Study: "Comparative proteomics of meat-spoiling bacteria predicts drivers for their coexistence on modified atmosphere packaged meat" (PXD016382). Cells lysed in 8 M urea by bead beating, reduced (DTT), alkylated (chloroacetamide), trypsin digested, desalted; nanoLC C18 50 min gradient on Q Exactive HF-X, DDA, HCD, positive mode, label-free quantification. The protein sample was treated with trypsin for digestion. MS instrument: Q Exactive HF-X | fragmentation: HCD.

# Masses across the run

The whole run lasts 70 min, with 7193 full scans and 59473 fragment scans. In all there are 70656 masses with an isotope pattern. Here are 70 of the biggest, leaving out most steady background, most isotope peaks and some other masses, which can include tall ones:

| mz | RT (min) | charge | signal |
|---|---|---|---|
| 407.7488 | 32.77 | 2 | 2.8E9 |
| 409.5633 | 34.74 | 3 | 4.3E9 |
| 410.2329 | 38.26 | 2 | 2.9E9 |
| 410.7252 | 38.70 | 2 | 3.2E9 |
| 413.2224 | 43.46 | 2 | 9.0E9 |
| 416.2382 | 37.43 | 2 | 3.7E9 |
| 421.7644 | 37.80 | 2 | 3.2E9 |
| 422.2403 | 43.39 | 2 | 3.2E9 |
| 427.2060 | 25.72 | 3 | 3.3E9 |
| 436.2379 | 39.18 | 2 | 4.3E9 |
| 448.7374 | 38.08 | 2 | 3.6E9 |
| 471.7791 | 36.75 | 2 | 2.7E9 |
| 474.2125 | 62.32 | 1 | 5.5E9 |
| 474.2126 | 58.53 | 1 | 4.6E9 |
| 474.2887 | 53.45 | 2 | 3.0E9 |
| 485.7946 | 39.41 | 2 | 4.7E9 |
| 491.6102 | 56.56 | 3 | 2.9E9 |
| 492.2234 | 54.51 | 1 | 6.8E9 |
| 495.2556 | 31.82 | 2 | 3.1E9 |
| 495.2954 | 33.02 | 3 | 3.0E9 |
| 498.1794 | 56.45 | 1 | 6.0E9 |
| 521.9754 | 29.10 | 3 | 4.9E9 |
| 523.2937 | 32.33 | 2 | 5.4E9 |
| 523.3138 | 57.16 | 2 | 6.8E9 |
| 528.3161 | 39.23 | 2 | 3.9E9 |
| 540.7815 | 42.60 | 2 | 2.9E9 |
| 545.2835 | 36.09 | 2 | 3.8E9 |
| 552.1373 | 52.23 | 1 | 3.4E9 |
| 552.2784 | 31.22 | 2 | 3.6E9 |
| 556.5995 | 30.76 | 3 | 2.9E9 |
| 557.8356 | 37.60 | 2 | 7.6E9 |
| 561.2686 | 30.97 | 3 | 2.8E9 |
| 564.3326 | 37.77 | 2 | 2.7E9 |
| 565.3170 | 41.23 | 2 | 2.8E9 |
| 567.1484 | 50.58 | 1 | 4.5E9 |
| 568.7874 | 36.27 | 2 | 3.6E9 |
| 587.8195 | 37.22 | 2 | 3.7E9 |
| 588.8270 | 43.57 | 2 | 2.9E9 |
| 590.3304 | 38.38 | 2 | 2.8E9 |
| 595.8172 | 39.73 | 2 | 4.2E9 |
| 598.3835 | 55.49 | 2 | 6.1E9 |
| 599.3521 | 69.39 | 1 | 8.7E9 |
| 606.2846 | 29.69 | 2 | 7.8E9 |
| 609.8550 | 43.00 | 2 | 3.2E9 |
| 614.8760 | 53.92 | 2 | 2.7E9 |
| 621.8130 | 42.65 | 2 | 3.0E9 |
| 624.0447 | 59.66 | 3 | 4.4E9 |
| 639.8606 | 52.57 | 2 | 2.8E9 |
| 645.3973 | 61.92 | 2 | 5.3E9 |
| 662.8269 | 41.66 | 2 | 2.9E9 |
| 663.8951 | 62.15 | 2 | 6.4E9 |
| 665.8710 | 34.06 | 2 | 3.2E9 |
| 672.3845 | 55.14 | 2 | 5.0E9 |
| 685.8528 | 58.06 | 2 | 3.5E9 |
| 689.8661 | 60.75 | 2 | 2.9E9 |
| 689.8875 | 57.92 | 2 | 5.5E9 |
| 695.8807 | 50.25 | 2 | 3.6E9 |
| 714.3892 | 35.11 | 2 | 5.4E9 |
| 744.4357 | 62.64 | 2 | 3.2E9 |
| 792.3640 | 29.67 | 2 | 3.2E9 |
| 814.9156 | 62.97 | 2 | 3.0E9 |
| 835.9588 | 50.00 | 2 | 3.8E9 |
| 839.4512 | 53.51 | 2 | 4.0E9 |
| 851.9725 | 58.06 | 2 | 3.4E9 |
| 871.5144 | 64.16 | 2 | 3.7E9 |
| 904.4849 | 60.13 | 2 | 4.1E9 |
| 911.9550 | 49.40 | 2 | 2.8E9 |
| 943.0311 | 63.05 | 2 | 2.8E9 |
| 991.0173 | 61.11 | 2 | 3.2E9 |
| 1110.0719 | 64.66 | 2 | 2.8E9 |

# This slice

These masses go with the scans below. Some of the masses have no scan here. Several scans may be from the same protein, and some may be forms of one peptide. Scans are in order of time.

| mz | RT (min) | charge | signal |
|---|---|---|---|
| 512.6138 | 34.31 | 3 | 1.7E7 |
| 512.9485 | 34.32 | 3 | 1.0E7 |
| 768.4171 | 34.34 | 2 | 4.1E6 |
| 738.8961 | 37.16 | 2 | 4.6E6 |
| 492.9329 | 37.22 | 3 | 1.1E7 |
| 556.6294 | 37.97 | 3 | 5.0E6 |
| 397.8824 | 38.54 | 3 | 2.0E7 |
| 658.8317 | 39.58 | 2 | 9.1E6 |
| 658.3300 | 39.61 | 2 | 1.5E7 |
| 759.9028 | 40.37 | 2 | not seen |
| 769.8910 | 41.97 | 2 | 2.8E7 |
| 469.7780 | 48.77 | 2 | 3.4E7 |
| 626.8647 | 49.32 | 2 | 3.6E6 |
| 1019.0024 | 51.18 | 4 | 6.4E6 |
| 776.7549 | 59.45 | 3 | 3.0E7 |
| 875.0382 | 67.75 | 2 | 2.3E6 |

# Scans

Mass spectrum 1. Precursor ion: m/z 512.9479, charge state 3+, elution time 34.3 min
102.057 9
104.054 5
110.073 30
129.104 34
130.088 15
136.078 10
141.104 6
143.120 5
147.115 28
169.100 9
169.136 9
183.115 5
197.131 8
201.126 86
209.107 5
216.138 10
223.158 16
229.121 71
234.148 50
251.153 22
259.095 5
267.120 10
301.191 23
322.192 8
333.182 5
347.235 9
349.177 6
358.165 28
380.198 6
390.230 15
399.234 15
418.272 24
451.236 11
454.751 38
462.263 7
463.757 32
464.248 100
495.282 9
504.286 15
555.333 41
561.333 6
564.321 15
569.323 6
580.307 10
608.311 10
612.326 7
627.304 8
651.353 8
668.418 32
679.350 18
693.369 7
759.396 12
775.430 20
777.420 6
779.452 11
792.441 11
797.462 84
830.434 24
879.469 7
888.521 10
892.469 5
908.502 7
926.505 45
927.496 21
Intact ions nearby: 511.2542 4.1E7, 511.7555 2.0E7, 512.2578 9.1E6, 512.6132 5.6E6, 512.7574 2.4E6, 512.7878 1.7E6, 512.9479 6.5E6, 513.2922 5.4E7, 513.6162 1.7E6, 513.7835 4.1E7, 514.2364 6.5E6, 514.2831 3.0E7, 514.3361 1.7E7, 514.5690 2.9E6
Suggested sequence: QAYNKQELVLDSK as its M+1 isotope
Match confidence: 85%
Other possibilities: nothing close
From: UDP-N-acetylglucosamine 4-epimerase (CKN69_01945, A0A2R7ZYY4)
Ion assignments:
102.06 → immonium E
129.10 → y1-H2O
130.09 → y1-NH3
136.08 → immonium Y
147.12 → y1
216.14 → y2-H2O
234.15 → y2
349.18 → y3
462.26 → y4
561.33 → y5

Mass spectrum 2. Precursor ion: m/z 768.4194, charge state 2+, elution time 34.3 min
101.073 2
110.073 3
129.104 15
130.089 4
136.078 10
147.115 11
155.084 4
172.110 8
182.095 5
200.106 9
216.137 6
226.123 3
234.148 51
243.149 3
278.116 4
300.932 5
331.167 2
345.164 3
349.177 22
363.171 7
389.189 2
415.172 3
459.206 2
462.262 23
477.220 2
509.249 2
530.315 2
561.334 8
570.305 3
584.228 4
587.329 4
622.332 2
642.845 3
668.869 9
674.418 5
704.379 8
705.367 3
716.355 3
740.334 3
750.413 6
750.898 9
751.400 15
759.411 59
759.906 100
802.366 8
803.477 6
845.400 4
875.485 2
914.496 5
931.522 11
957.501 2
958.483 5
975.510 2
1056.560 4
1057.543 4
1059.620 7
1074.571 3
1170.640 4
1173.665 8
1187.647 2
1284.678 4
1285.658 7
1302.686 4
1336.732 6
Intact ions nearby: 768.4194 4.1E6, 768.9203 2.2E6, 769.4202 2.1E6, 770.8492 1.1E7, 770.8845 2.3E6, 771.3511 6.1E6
Suggested sequence: QAYNKQELVLDSK
Match confidence: 99%
Other possibilities: nothing close
From: UDP-N-acetylglucosamine 4-epimerase (CKN69_01945, A0A2R7ZYY4)
Ion assignments:
101.07 → a1
129.10 → y1-H2O
130.09 → y1-NH3
136.08 → immonium Y
147.12 → y1
172.11 → a2
182.10 → b2-H2O
200.11 → b2
216.14 → y2-H2O
234.15 → y2
243.15 → int NK
278.12 → int YN
331.17 → y3-H2O
345.16 → b3-H2O
349.18 → y3
363.17 → b3
459.21 → b4-H2O
462.26 → y4
477.22 → b4
530.32 → y9^2+
561.33 → y5
642.85 → b11-H2O^2+
668.87 → y11^2+
674.42 → y6
759.41 → precursor-H2O^2+
759.91 → precursor-NH3^2+
914.50 → y8-NH3
931.52 → y8
958.48 → b8-NH3
975.51 → b8
1056.56 → b9-H2O
1057.54 → b9-NH3
1059.62 → y9
1074.57 → b9
1170.64 → b10-NH3
1173.67 → y10
1284.68 → b11-H2O
1285.66 → b11-NH3
1302.69 → b11
1336.73 → y11

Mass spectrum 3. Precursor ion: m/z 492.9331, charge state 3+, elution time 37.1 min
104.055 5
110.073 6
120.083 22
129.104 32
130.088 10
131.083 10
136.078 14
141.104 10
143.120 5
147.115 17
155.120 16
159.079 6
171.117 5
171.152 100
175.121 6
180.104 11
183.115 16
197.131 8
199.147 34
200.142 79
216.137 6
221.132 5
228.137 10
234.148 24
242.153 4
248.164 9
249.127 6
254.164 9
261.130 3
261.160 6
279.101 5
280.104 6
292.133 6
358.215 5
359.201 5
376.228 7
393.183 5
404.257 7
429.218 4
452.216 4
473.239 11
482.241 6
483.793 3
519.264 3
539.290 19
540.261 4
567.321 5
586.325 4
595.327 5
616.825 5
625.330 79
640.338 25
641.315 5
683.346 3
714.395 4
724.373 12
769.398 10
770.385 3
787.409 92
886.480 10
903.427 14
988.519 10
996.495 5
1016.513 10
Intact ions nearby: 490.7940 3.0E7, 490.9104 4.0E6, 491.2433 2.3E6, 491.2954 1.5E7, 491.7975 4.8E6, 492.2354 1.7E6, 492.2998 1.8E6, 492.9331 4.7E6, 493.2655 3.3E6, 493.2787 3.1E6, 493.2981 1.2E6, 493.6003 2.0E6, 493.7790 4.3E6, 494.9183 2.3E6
Suggested sequence: NIPRPNSMYGISK
Match confidence: 99%
Other possibilities: nothing close
From: UDP-N-acetylglucosamine 4-epimerase (CKN69_01945, A0A2R7ZYY4)
Ion assignments:
104.06 → immonium M
129.10 → y1-H2O
130.09 → y1-NH3
136.08 → immonium Y
147.12 → y1
200.14 → a2
216.14 → y2-H2O
228.14 → b2
234.15 → y2
404.26 → y4
567.32 → y5
625.33 → y11^2+
996.50 → y9
Likely also present: VVFTYQTK (2+, m/z 493.28): b2 199.15, y2 248.16, y4 539.29, y5 640.34, y6 787.41, y7 886.48

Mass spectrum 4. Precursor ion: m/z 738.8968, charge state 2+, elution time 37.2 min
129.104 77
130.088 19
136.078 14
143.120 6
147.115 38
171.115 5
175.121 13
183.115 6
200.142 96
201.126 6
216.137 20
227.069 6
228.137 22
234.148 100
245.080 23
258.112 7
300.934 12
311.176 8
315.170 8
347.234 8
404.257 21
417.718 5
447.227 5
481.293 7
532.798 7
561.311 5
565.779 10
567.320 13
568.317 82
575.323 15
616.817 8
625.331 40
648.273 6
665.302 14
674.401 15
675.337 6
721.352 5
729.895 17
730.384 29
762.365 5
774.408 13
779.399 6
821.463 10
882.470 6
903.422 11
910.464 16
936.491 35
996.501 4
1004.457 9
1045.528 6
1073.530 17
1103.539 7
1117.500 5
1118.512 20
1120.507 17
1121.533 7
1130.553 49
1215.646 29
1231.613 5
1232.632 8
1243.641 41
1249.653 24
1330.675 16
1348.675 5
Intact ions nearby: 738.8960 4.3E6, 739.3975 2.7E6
Same neutral mass as scan 3, at another charge and at about the same time. The peaks in common include scan 3's b2, y1, y2, y4, y5, y9 and y11^2+.
Suggested sequence: NIPRPNSMYGISK
Match confidence: 99%
Other possibilities: nothing close
From: UDP-N-acetylglucosamine 4-epimerase (CKN69_01945, A0A2R7ZYY4)
Ion assignments:
129.10 → y1-H2O
130.09 → y1-NH3
136.08 → immonium Y
143.12 → int GI-CO
147.12 → y1
171.12 → int GI
183.12 → int IS-H2O
200.14 → a2
201.13 → int IS
216.14 → y2-H2O
228.14 → b2
234.15 → y2
347.23 → y3
404.26 → y4
447.23 → b8-NH3^2+
481.29 → b4
565.78 → b10^2+
567.32 → y5
616.82 → y11-NH3^2+
625.33 → y11^2+
729.90 → precursor-H2O^2+
730.38 → precursor-NH3^2+
882.47 → a8
910.46 → b8
996.50 → y9
1073.53 → b9
1130.55 → b10
1215.65 → a11
1232.63 → y11-NH3
1243.64 → b11
1249.65 → y11
1330.68 → b12

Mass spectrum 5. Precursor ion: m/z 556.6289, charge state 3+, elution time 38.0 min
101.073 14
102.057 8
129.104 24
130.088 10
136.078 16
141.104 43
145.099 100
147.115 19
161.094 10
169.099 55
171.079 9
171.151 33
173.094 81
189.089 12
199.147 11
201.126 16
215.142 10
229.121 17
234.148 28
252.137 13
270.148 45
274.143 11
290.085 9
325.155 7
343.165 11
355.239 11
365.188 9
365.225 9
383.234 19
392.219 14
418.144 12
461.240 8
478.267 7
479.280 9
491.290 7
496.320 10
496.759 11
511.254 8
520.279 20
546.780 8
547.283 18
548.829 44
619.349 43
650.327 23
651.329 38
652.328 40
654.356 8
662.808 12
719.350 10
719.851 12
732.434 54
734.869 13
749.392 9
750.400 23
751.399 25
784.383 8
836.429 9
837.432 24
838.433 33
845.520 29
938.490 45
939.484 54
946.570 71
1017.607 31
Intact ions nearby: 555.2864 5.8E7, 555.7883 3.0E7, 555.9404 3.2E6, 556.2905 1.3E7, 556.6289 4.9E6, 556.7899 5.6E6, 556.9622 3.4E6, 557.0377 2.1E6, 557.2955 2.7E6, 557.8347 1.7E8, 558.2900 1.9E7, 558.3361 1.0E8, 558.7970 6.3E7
Suggested sequence: VVC(cam)EQIGNLYSEKK as its M+1 isotope
Match confidence: 85%
Other possibilities: nothing close
From: UDP-N-acetylglucosamine 4-epimerase (CKN69_01945, A0A2R7ZYY4)
Ion assignments:
101.07 → immonium Q
102.06 → immonium E
129.10 → y1-H2O
130.09 → y1-NH3
136.08 → immonium Y
147.12 → y1
171.15 → a2
199.15 → b2
461.24 → y8-NH3^2+
491.29 → y4
654.36 → y5
734.87 → y12^2+

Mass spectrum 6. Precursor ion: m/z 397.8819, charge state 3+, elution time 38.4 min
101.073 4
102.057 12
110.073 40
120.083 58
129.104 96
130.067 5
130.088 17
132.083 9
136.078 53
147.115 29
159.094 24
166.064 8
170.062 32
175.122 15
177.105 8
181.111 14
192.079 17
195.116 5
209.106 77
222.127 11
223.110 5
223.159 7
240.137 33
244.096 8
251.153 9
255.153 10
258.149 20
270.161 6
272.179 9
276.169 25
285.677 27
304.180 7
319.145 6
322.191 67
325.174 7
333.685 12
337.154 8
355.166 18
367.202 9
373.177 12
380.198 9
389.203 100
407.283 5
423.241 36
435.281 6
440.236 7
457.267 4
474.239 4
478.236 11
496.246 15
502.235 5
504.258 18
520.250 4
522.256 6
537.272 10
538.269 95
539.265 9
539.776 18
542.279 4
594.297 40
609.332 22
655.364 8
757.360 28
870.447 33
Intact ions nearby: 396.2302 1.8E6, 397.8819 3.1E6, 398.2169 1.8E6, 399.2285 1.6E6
Suggested sequence: LAHLYGFNEK
Match confidence: 99%
Other possibilities: nothing close
From: UDP-N-acetylglucosamine 4-epimerase (CKN69_01945, A0A2R7ZYY4)
Ion assignments:
102.06 → immonium E
110.07 → immonium H
120.08 → immonium F
129.10 → y1-H2O
130.07 → y2-NH3^2+
130.09 → y1-NH3
136.08 → immonium Y
147.12 → y1
258.15 → y2-H2O
304.18 → b3-H2O
319.15 → int GFN
322.19 → b3
373.18 → y3-NH3
407.28 → a4
435.28 → b4
504.26 → y8^2+
520.25 → y4-NH3
537.27 → y4
539.78 → y9^2+
594.30 → y5
655.36 → b6
757.36 → y6
870.45 → y7

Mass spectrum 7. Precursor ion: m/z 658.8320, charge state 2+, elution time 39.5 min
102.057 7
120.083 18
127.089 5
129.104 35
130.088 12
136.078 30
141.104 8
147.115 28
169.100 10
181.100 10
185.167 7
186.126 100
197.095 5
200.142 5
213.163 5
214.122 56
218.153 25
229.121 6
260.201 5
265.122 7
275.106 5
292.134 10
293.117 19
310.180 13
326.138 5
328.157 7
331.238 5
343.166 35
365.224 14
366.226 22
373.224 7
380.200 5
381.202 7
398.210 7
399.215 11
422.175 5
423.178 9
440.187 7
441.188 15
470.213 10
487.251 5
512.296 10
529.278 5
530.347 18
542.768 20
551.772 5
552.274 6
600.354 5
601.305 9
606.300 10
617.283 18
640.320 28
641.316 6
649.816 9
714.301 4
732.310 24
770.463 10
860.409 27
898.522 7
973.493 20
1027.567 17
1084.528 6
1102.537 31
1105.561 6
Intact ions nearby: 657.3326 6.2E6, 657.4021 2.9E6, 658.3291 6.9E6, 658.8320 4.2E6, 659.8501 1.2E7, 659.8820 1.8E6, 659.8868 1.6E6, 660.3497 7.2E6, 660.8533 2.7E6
Suggested sequence: NVEIKDFC(cam)YK as its M+1 isotope
Match confidence: 99%
Other possibilities: nothing close
From: UDP-N-acetylglucosamine 4-epimerase (CKN69_01945, A0A2R7ZYY4)
Ion assignments:
102.06 → immonium E
120.08 → immonium F
129.10 → y1-H2O
130.09 → y1-NH3
136.08 → immonium Y
147.12 → y1
186.13 → a2
197.10 → b2-NH3
214.12 → b2
229.12 → int VE
310.18 → y2
326.14 → b3-NH3
343.17 → b3
470.21 → y3
487.25 → y7^2+
542.77 → y8-H2O^2+
551.77 → y8^2+
552.27 → y8^2+ iso1
601.31 → y9^2+
617.28 → y4
649.82 → precursor-NH3^2+
714.30 → y5-H2O
732.31 → y5
860.41 → y6
973.49 → y7
1084.53 → y8-H2O
1102.54 → y8

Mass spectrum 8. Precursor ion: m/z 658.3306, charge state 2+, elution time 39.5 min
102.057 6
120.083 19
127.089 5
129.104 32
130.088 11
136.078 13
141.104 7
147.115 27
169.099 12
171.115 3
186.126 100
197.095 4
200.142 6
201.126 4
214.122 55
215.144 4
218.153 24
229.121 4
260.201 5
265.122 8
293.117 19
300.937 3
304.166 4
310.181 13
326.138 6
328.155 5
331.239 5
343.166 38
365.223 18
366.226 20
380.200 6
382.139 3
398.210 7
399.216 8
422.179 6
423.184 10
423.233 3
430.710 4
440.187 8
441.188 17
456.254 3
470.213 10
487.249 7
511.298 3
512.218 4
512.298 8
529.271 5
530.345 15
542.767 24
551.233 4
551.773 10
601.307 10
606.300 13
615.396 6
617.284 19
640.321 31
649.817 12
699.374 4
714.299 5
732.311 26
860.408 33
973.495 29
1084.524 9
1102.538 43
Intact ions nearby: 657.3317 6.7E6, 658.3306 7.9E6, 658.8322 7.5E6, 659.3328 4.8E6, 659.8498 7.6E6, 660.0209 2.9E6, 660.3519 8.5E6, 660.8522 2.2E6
Suggested sequence: NVEIKDFC(cam)YK
Match confidence: 99%
Other possibilities: nothing close
From: UDP-N-acetylglucosamine 4-epimerase (CKN69_01945, A0A2R7ZYY4)
Ion assignments:
102.06 → immonium E
120.08 → immonium F
129.10 → y1-H2O
130.09 → y1-NH3
136.08 → immonium Y
147.12 → y1
186.13 → a2
197.10 → b2-NH3
201.13 → int VE-CO
214.12 → b2
229.12 → int VE
310.18 → y2
326.14 → b3-NH3
343.17 → b3
430.71 → y6^2+
456.25 → b4
470.21 → y3
487.25 → y7^2+
542.77 → y8-H2O^2+
551.23 → int KDFC(cam)
551.77 → y8^2+
601.31 → y9^2+
617.28 → y4
649.82 → precursor-NH3^2+
699.37 → b6
714.30 → y5-H2O
732.31 → y5
860.41 → y6
973.50 → y7
1084.52 → y8-H2O
1102.54 → y8

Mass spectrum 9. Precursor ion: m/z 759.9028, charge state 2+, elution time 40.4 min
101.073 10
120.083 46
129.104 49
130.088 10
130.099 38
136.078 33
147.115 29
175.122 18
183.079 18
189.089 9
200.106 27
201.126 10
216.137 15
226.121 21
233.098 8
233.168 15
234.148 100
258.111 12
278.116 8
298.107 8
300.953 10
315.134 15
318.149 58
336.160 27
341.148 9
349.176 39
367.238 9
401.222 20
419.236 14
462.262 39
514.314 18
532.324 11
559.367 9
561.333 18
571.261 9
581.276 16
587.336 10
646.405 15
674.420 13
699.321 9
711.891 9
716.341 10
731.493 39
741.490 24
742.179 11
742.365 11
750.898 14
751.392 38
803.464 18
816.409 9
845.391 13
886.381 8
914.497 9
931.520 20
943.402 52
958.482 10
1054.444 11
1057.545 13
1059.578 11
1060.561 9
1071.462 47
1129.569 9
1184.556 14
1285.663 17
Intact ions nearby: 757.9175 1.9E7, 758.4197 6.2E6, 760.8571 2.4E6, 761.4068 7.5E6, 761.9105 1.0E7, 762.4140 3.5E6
Against scan 2, this peptide measures about 17.03 Da lighter. Shared peaks include scan 2's y1, y2, y3, y4, y5, y6 and y8. Moved by the same mass: scan 2's b2 to 183.08, b8 to 958.48, b9 to 1057.55, b11 to 1285.66.
Suggested sequence: (pyro)-QAYNKQELVLDSK
Match confidence: 99%
Other possibilities: nothing close
From: UDP-N-acetylglucosamine 4-epimerase (CKN69_01945, A0A2R7ZYY4)
Ion assignments:
101.07 → immonium Q
129.10 → y1-H2O
130.09 → y1-NH3
136.08 → immonium Y
147.12 → y1
183.08 → b2
216.14 → y2-H2O
234.15 → y2
258.11 → int QE
278.12 → int YN
318.15 → a3
349.18 → y3
462.26 → y4
561.33 → y5
571.26 → b5-NH3
587.34 → y10^2+
674.42 → y6
699.32 → b6-NH3
716.34 → b6
750.90 → precursor-H2O^2+
751.39 → precursor-NH3^2+
803.46 → y7
845.39 → b7
914.50 → y8-NH3
931.52 → y8
958.48 → b8
1057.55 → b9
1285.66 → b11

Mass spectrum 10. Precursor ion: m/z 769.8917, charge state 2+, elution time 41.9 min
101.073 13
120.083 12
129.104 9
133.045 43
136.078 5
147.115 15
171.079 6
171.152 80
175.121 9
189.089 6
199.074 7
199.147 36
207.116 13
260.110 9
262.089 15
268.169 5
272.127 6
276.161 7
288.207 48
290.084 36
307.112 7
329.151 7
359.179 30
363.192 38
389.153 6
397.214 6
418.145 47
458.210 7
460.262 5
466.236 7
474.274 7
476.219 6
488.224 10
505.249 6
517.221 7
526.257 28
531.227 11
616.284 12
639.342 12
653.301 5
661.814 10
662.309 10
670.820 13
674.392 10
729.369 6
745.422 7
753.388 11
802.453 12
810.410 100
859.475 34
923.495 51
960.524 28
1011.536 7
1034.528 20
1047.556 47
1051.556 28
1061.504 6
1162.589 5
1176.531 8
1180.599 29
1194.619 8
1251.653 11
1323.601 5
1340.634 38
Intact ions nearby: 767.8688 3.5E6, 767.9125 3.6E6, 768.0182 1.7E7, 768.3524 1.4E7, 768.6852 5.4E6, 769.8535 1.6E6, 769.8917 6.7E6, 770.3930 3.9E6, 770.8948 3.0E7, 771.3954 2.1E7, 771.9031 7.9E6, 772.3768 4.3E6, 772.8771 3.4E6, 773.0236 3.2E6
Suggested sequence: VVC(cam)EQIGNLYSEK
Match confidence: 99%
Other possibilities: nothing close
From: UDP-N-acetylglucosamine 4-epimerase (CKN69_01945, A0A2R7ZYY4)
Ion assignments:
101.07 → immonium Q
129.10 → y1-H2O
133.05 → immonium C(cam)
136.08 → immonium Y
147.12 → y1
171.15 → a2
199.15 → b2
260.11 → int VC(cam)
262.09 → int C(cam)E-CO
276.16 → y2
290.08 → int C(cam)E
359.18 → b3
363.19 → y3
389.15 → int VC(cam)E
418.15 → int C(cam)EQ
488.22 → b4
526.26 → y4
531.23 → int C(cam)EQI
616.28 → b5
639.34 → y5
661.81 → y11-H2O^2+
662.31 → y11-NH3^2+
670.82 → y11^2+
729.37 → b6
753.39 → y6
810.41 → y7
923.50 → y8
1034.53 → y9-NH3
1051.56 → y9
1162.59 → y10-H2O
1180.60 → y10
1323.60 → y11-NH3
1340.63 → y11

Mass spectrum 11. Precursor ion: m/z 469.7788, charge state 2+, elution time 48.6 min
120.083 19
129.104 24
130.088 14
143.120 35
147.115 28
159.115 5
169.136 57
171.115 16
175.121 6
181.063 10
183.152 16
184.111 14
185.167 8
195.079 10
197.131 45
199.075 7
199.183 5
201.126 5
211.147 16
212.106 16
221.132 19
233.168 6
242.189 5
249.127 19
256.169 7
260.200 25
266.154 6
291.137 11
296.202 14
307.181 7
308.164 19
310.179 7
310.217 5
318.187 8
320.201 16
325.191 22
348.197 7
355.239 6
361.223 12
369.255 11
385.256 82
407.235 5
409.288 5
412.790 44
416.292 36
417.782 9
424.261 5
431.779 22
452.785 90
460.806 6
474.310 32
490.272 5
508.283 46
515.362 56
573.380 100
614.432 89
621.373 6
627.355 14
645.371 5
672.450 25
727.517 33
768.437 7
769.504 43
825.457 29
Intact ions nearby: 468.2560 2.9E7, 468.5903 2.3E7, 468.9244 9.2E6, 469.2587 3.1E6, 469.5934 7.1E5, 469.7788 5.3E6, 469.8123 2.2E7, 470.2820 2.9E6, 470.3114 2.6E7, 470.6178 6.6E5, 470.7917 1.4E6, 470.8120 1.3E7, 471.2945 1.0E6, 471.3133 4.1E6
Suggested sequence: IGFIPTYK
Match confidence: 99%
Other possibilities: nothing close
From: UDP-N-acetylglucosamine 4-epimerase (CKN69_01945, A0A2R7ZYY4)
Ion assignments:
120.08 → immonium F
129.10 → y1-H2O
130.09 → y1-NH3
143.12 → a2
147.12 → y1
171.12 → b2
310.18 → y2
318.19 → b3
490.27 → y4-H2O
508.28 → y4
621.37 → y5
768.44 → y6
825.46 → y7
Likely also present: NPLVVGVLK (2+, m/z 469.81): b2 212.11, y2 260.20, b3 325.19, y4 416.29, b4 424.26, y5 515.36, y6 614.43, y7 727.52

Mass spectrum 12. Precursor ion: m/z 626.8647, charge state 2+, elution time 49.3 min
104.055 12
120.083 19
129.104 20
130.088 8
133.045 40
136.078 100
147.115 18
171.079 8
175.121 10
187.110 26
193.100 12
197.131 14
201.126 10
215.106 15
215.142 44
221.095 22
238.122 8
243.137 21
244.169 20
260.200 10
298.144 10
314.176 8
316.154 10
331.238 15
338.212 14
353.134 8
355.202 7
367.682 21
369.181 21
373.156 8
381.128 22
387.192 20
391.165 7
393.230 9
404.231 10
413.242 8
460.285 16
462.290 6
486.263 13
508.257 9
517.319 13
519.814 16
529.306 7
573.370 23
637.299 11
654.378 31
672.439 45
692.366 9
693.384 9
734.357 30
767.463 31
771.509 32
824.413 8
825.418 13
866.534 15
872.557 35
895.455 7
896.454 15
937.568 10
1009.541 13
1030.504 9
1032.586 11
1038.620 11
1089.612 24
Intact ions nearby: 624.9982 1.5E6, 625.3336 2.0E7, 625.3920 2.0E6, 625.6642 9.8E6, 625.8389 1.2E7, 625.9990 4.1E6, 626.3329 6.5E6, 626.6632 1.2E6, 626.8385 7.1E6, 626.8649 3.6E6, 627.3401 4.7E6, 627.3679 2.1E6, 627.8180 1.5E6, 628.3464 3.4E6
Suggested sequence: DVTAVIHLAASR
Match confidence: 99%
Other possibilities: nothing close
From: UDP-N-acetylglucosamine 4-epimerase (CKN69_01945, A0A2R7ZYY4)
Ion assignments:
175.12 → y1
187.11 → a2
215.11 → b2
298.14 → b3-H2O
316.15 → b3
369.18 → b4-H2O
387.19 → b4
393.23 → int HLAA
404.23 → y4
460.29 → y9-H2O^2+
486.26 → b5
517.32 → y5
519.81 → y10^2+
654.38 → y6
767.46 → y7
866.53 → y8
937.57 → y9
1038.62 → y10
Likely also present: YGC(cam)TVVIEALK (2+, m/z 626.84): y1 147.12, b2 221.10, y2 260.20, y3 331.24, b3 381.13, y5 573.37, y6 672.44, y7 771.51, y8 872.56, y9 1032.59, y10 1089.61

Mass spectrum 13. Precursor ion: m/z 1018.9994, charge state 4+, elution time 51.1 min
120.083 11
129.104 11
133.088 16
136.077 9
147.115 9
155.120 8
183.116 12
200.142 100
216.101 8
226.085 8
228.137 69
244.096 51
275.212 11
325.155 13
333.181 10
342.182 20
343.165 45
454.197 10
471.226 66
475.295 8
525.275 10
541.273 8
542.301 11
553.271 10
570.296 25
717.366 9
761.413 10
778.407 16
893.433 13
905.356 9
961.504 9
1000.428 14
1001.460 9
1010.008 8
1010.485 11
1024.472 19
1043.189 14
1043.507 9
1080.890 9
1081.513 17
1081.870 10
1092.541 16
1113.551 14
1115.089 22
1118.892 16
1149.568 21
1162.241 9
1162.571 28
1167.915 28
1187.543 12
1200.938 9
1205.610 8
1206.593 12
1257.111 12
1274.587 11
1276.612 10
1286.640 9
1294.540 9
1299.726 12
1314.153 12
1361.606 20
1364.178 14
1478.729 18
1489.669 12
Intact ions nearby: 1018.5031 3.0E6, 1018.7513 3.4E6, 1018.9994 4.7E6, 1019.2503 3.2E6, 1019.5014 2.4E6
Suggested sequence: NINEVFNNN(deam)GNLTITNPNKIENIQSSYMDSSEAEKK as its M+2 isotope
Match confidence: 55%
Other possibilities: NINEVFNN(deam)NGNLTITNPNKIENIQSSYMDSSEAEKK as its M+2 isotope, probability 10%; NINEVFNNNGN(deam)LTITNPNKIENIQSSYMDSSEAEKK as its M+2 isotope, probability 10%; NINEVFN(deam)NNGNLTITNPNKIENIQSSYMDSSEAEKK as its M+2 isotope, probability 10%
From: UDP-N-acetylglucosamine 4-epimerase (CKN69_01945, A0A2R7ZYY4)
Ion assignments (first sequence):
120.08 → immonium F
129.10 → y1-H2O
136.08 → immonium Y
147.12 → y1
200.14 → a2
216.10 → int TN
226.09 → int NE-H2O
228.14 → b2
244.10 → int NE
275.21 → y2
325.16 → b3-NH3
342.18 → b3
343.17 → int NEV
454.20 → b4-NH3
471.23 → b4
475.30 → y4
542.30 → a5
553.27 → b5-NH3
570.30 → b5
717.37 → b6
778.41 → y7
893.43 → y8
1024.47 → y9
1149.57 → y20^2+
1187.54 → y10
1206.59 → y21^2+
1257.11 → y22^2+
1361.61 → y12
1364.18 → y24^2+
1489.67 → y13

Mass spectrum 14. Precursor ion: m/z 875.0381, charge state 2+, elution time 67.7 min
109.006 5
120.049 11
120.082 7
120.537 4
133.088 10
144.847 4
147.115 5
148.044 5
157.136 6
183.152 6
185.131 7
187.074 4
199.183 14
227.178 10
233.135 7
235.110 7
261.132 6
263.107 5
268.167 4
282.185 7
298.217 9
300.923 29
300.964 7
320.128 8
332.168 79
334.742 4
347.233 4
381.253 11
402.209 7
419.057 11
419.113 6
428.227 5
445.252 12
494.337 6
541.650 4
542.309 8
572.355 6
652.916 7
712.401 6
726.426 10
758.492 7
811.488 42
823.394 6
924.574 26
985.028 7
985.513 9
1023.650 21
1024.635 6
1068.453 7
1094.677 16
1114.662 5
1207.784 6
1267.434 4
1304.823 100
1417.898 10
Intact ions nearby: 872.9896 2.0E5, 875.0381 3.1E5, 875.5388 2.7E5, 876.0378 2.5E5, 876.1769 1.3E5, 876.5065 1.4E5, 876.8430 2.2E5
Suggested sequence: ALM(ox)LPIAVLPAAGLLNR
Match confidence: 99%
Other possibilities: nothing close
From: PTS mannose transporter subunit IIC (CKN69_02765, A0A7Z8CZL2)
Ion assignments:
157.14 → a2
185.13 → b2
199.18 → int LL-CO
227.18 → int LL
233.14 → int LM(ox)-CO
261.13 → int LM(ox)
268.17 → b3-CH4SO
282.19 → int PIA
332.17 → b3
381.25 → b4-CH4SO
445.25 → b4
494.34 → int PIAVL
542.31 → b5
572.36 → y5
652.92 → y13^2+
726.43 → b7
811.49 → y8
924.57 → y9
1023.65 → y10
1094.68 → y11
1207.78 → y12
1304.82 → y13
1417.90 → y14

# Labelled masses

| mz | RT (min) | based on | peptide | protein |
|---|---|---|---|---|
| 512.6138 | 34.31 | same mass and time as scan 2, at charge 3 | QAYNKQELVLDSK | UDP-N-acetylglucosamine 4-epimerase (A0A2R7ZYY4) |
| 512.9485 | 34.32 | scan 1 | QAYNKQELVLDSK as its M+1 isotope | UDP-N-acetylglucosamine 4-epimerase (A0A2R7ZYY4) |
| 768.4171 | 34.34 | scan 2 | QAYNKQELVLDSK | UDP-N-acetylglucosamine 4-epimerase (A0A2R7ZYY4) |
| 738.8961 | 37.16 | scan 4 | NIPRPNSMYGISK | UDP-N-acetylglucosamine 4-epimerase (A0A2R7ZYY4) |
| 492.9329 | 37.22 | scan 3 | NIPRPNSMYGISK | UDP-N-acetylglucosamine 4-epimerase (A0A2R7ZYY4) |
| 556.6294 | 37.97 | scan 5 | VVC(cam)EQIGNLYSEKK as its M+1 isotope | UDP-N-acetylglucosamine 4-epimerase (A0A2R7ZYY4) |
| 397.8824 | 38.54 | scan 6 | LAHLYGFNEK | UDP-N-acetylglucosamine 4-epimerase (A0A2R7ZYY4) |
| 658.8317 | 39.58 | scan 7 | NVEIKDFC(cam)YK as its M+1 isotope | UDP-N-acetylglucosamine 4-epimerase (A0A2R7ZYY4) |
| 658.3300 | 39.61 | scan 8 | NVEIKDFC(cam)YK | UDP-N-acetylglucosamine 4-epimerase (A0A2R7ZYY4) |
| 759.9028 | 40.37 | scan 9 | (pyro)-QAYNKQELVLDSK | UDP-N-acetylglucosamine 4-epimerase (A0A2R7ZYY4) |
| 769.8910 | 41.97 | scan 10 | VVC(cam)EQIGNLYSEK | UDP-N-acetylglucosamine 4-epimerase (A0A2R7ZYY4) |
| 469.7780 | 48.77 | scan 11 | IGFIPTYK | UDP-N-acetylglucosamine 4-epimerase (A0A2R7ZYY4) |
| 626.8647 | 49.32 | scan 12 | DVTAVIHLAASR | UDP-N-acetylglucosamine 4-epimerase (A0A2R7ZYY4) |
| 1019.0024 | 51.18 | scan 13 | NINEVFNNN(deam)GNLTITNPNKIENIQSSYMDSSEAEKK as its M+2 isotope (uncertain) | UDP-N-acetylglucosamine 4-epimerase (A0A2R7ZYY4) |
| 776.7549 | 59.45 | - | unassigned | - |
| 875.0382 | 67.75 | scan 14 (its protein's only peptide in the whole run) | ALM(ox)LPIAVLPAAGLLNR | PTS mannose transporter subunit IIC (A0A7Z8CZL2) (rests on one peptide) |

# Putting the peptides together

- Scans 1, 2, 3, 4, 5, 6, 7, 8, 9, 10, 11, 12 and 13: 9 peptides of UDP-N-acetylglucosamine 4-epimerase (CKN69_01945, A0A2R7ZYY4). These scans cover residues 33-42, 56-67, 119-145, 154-163, 174-186 and 232-275 of its 297 residues.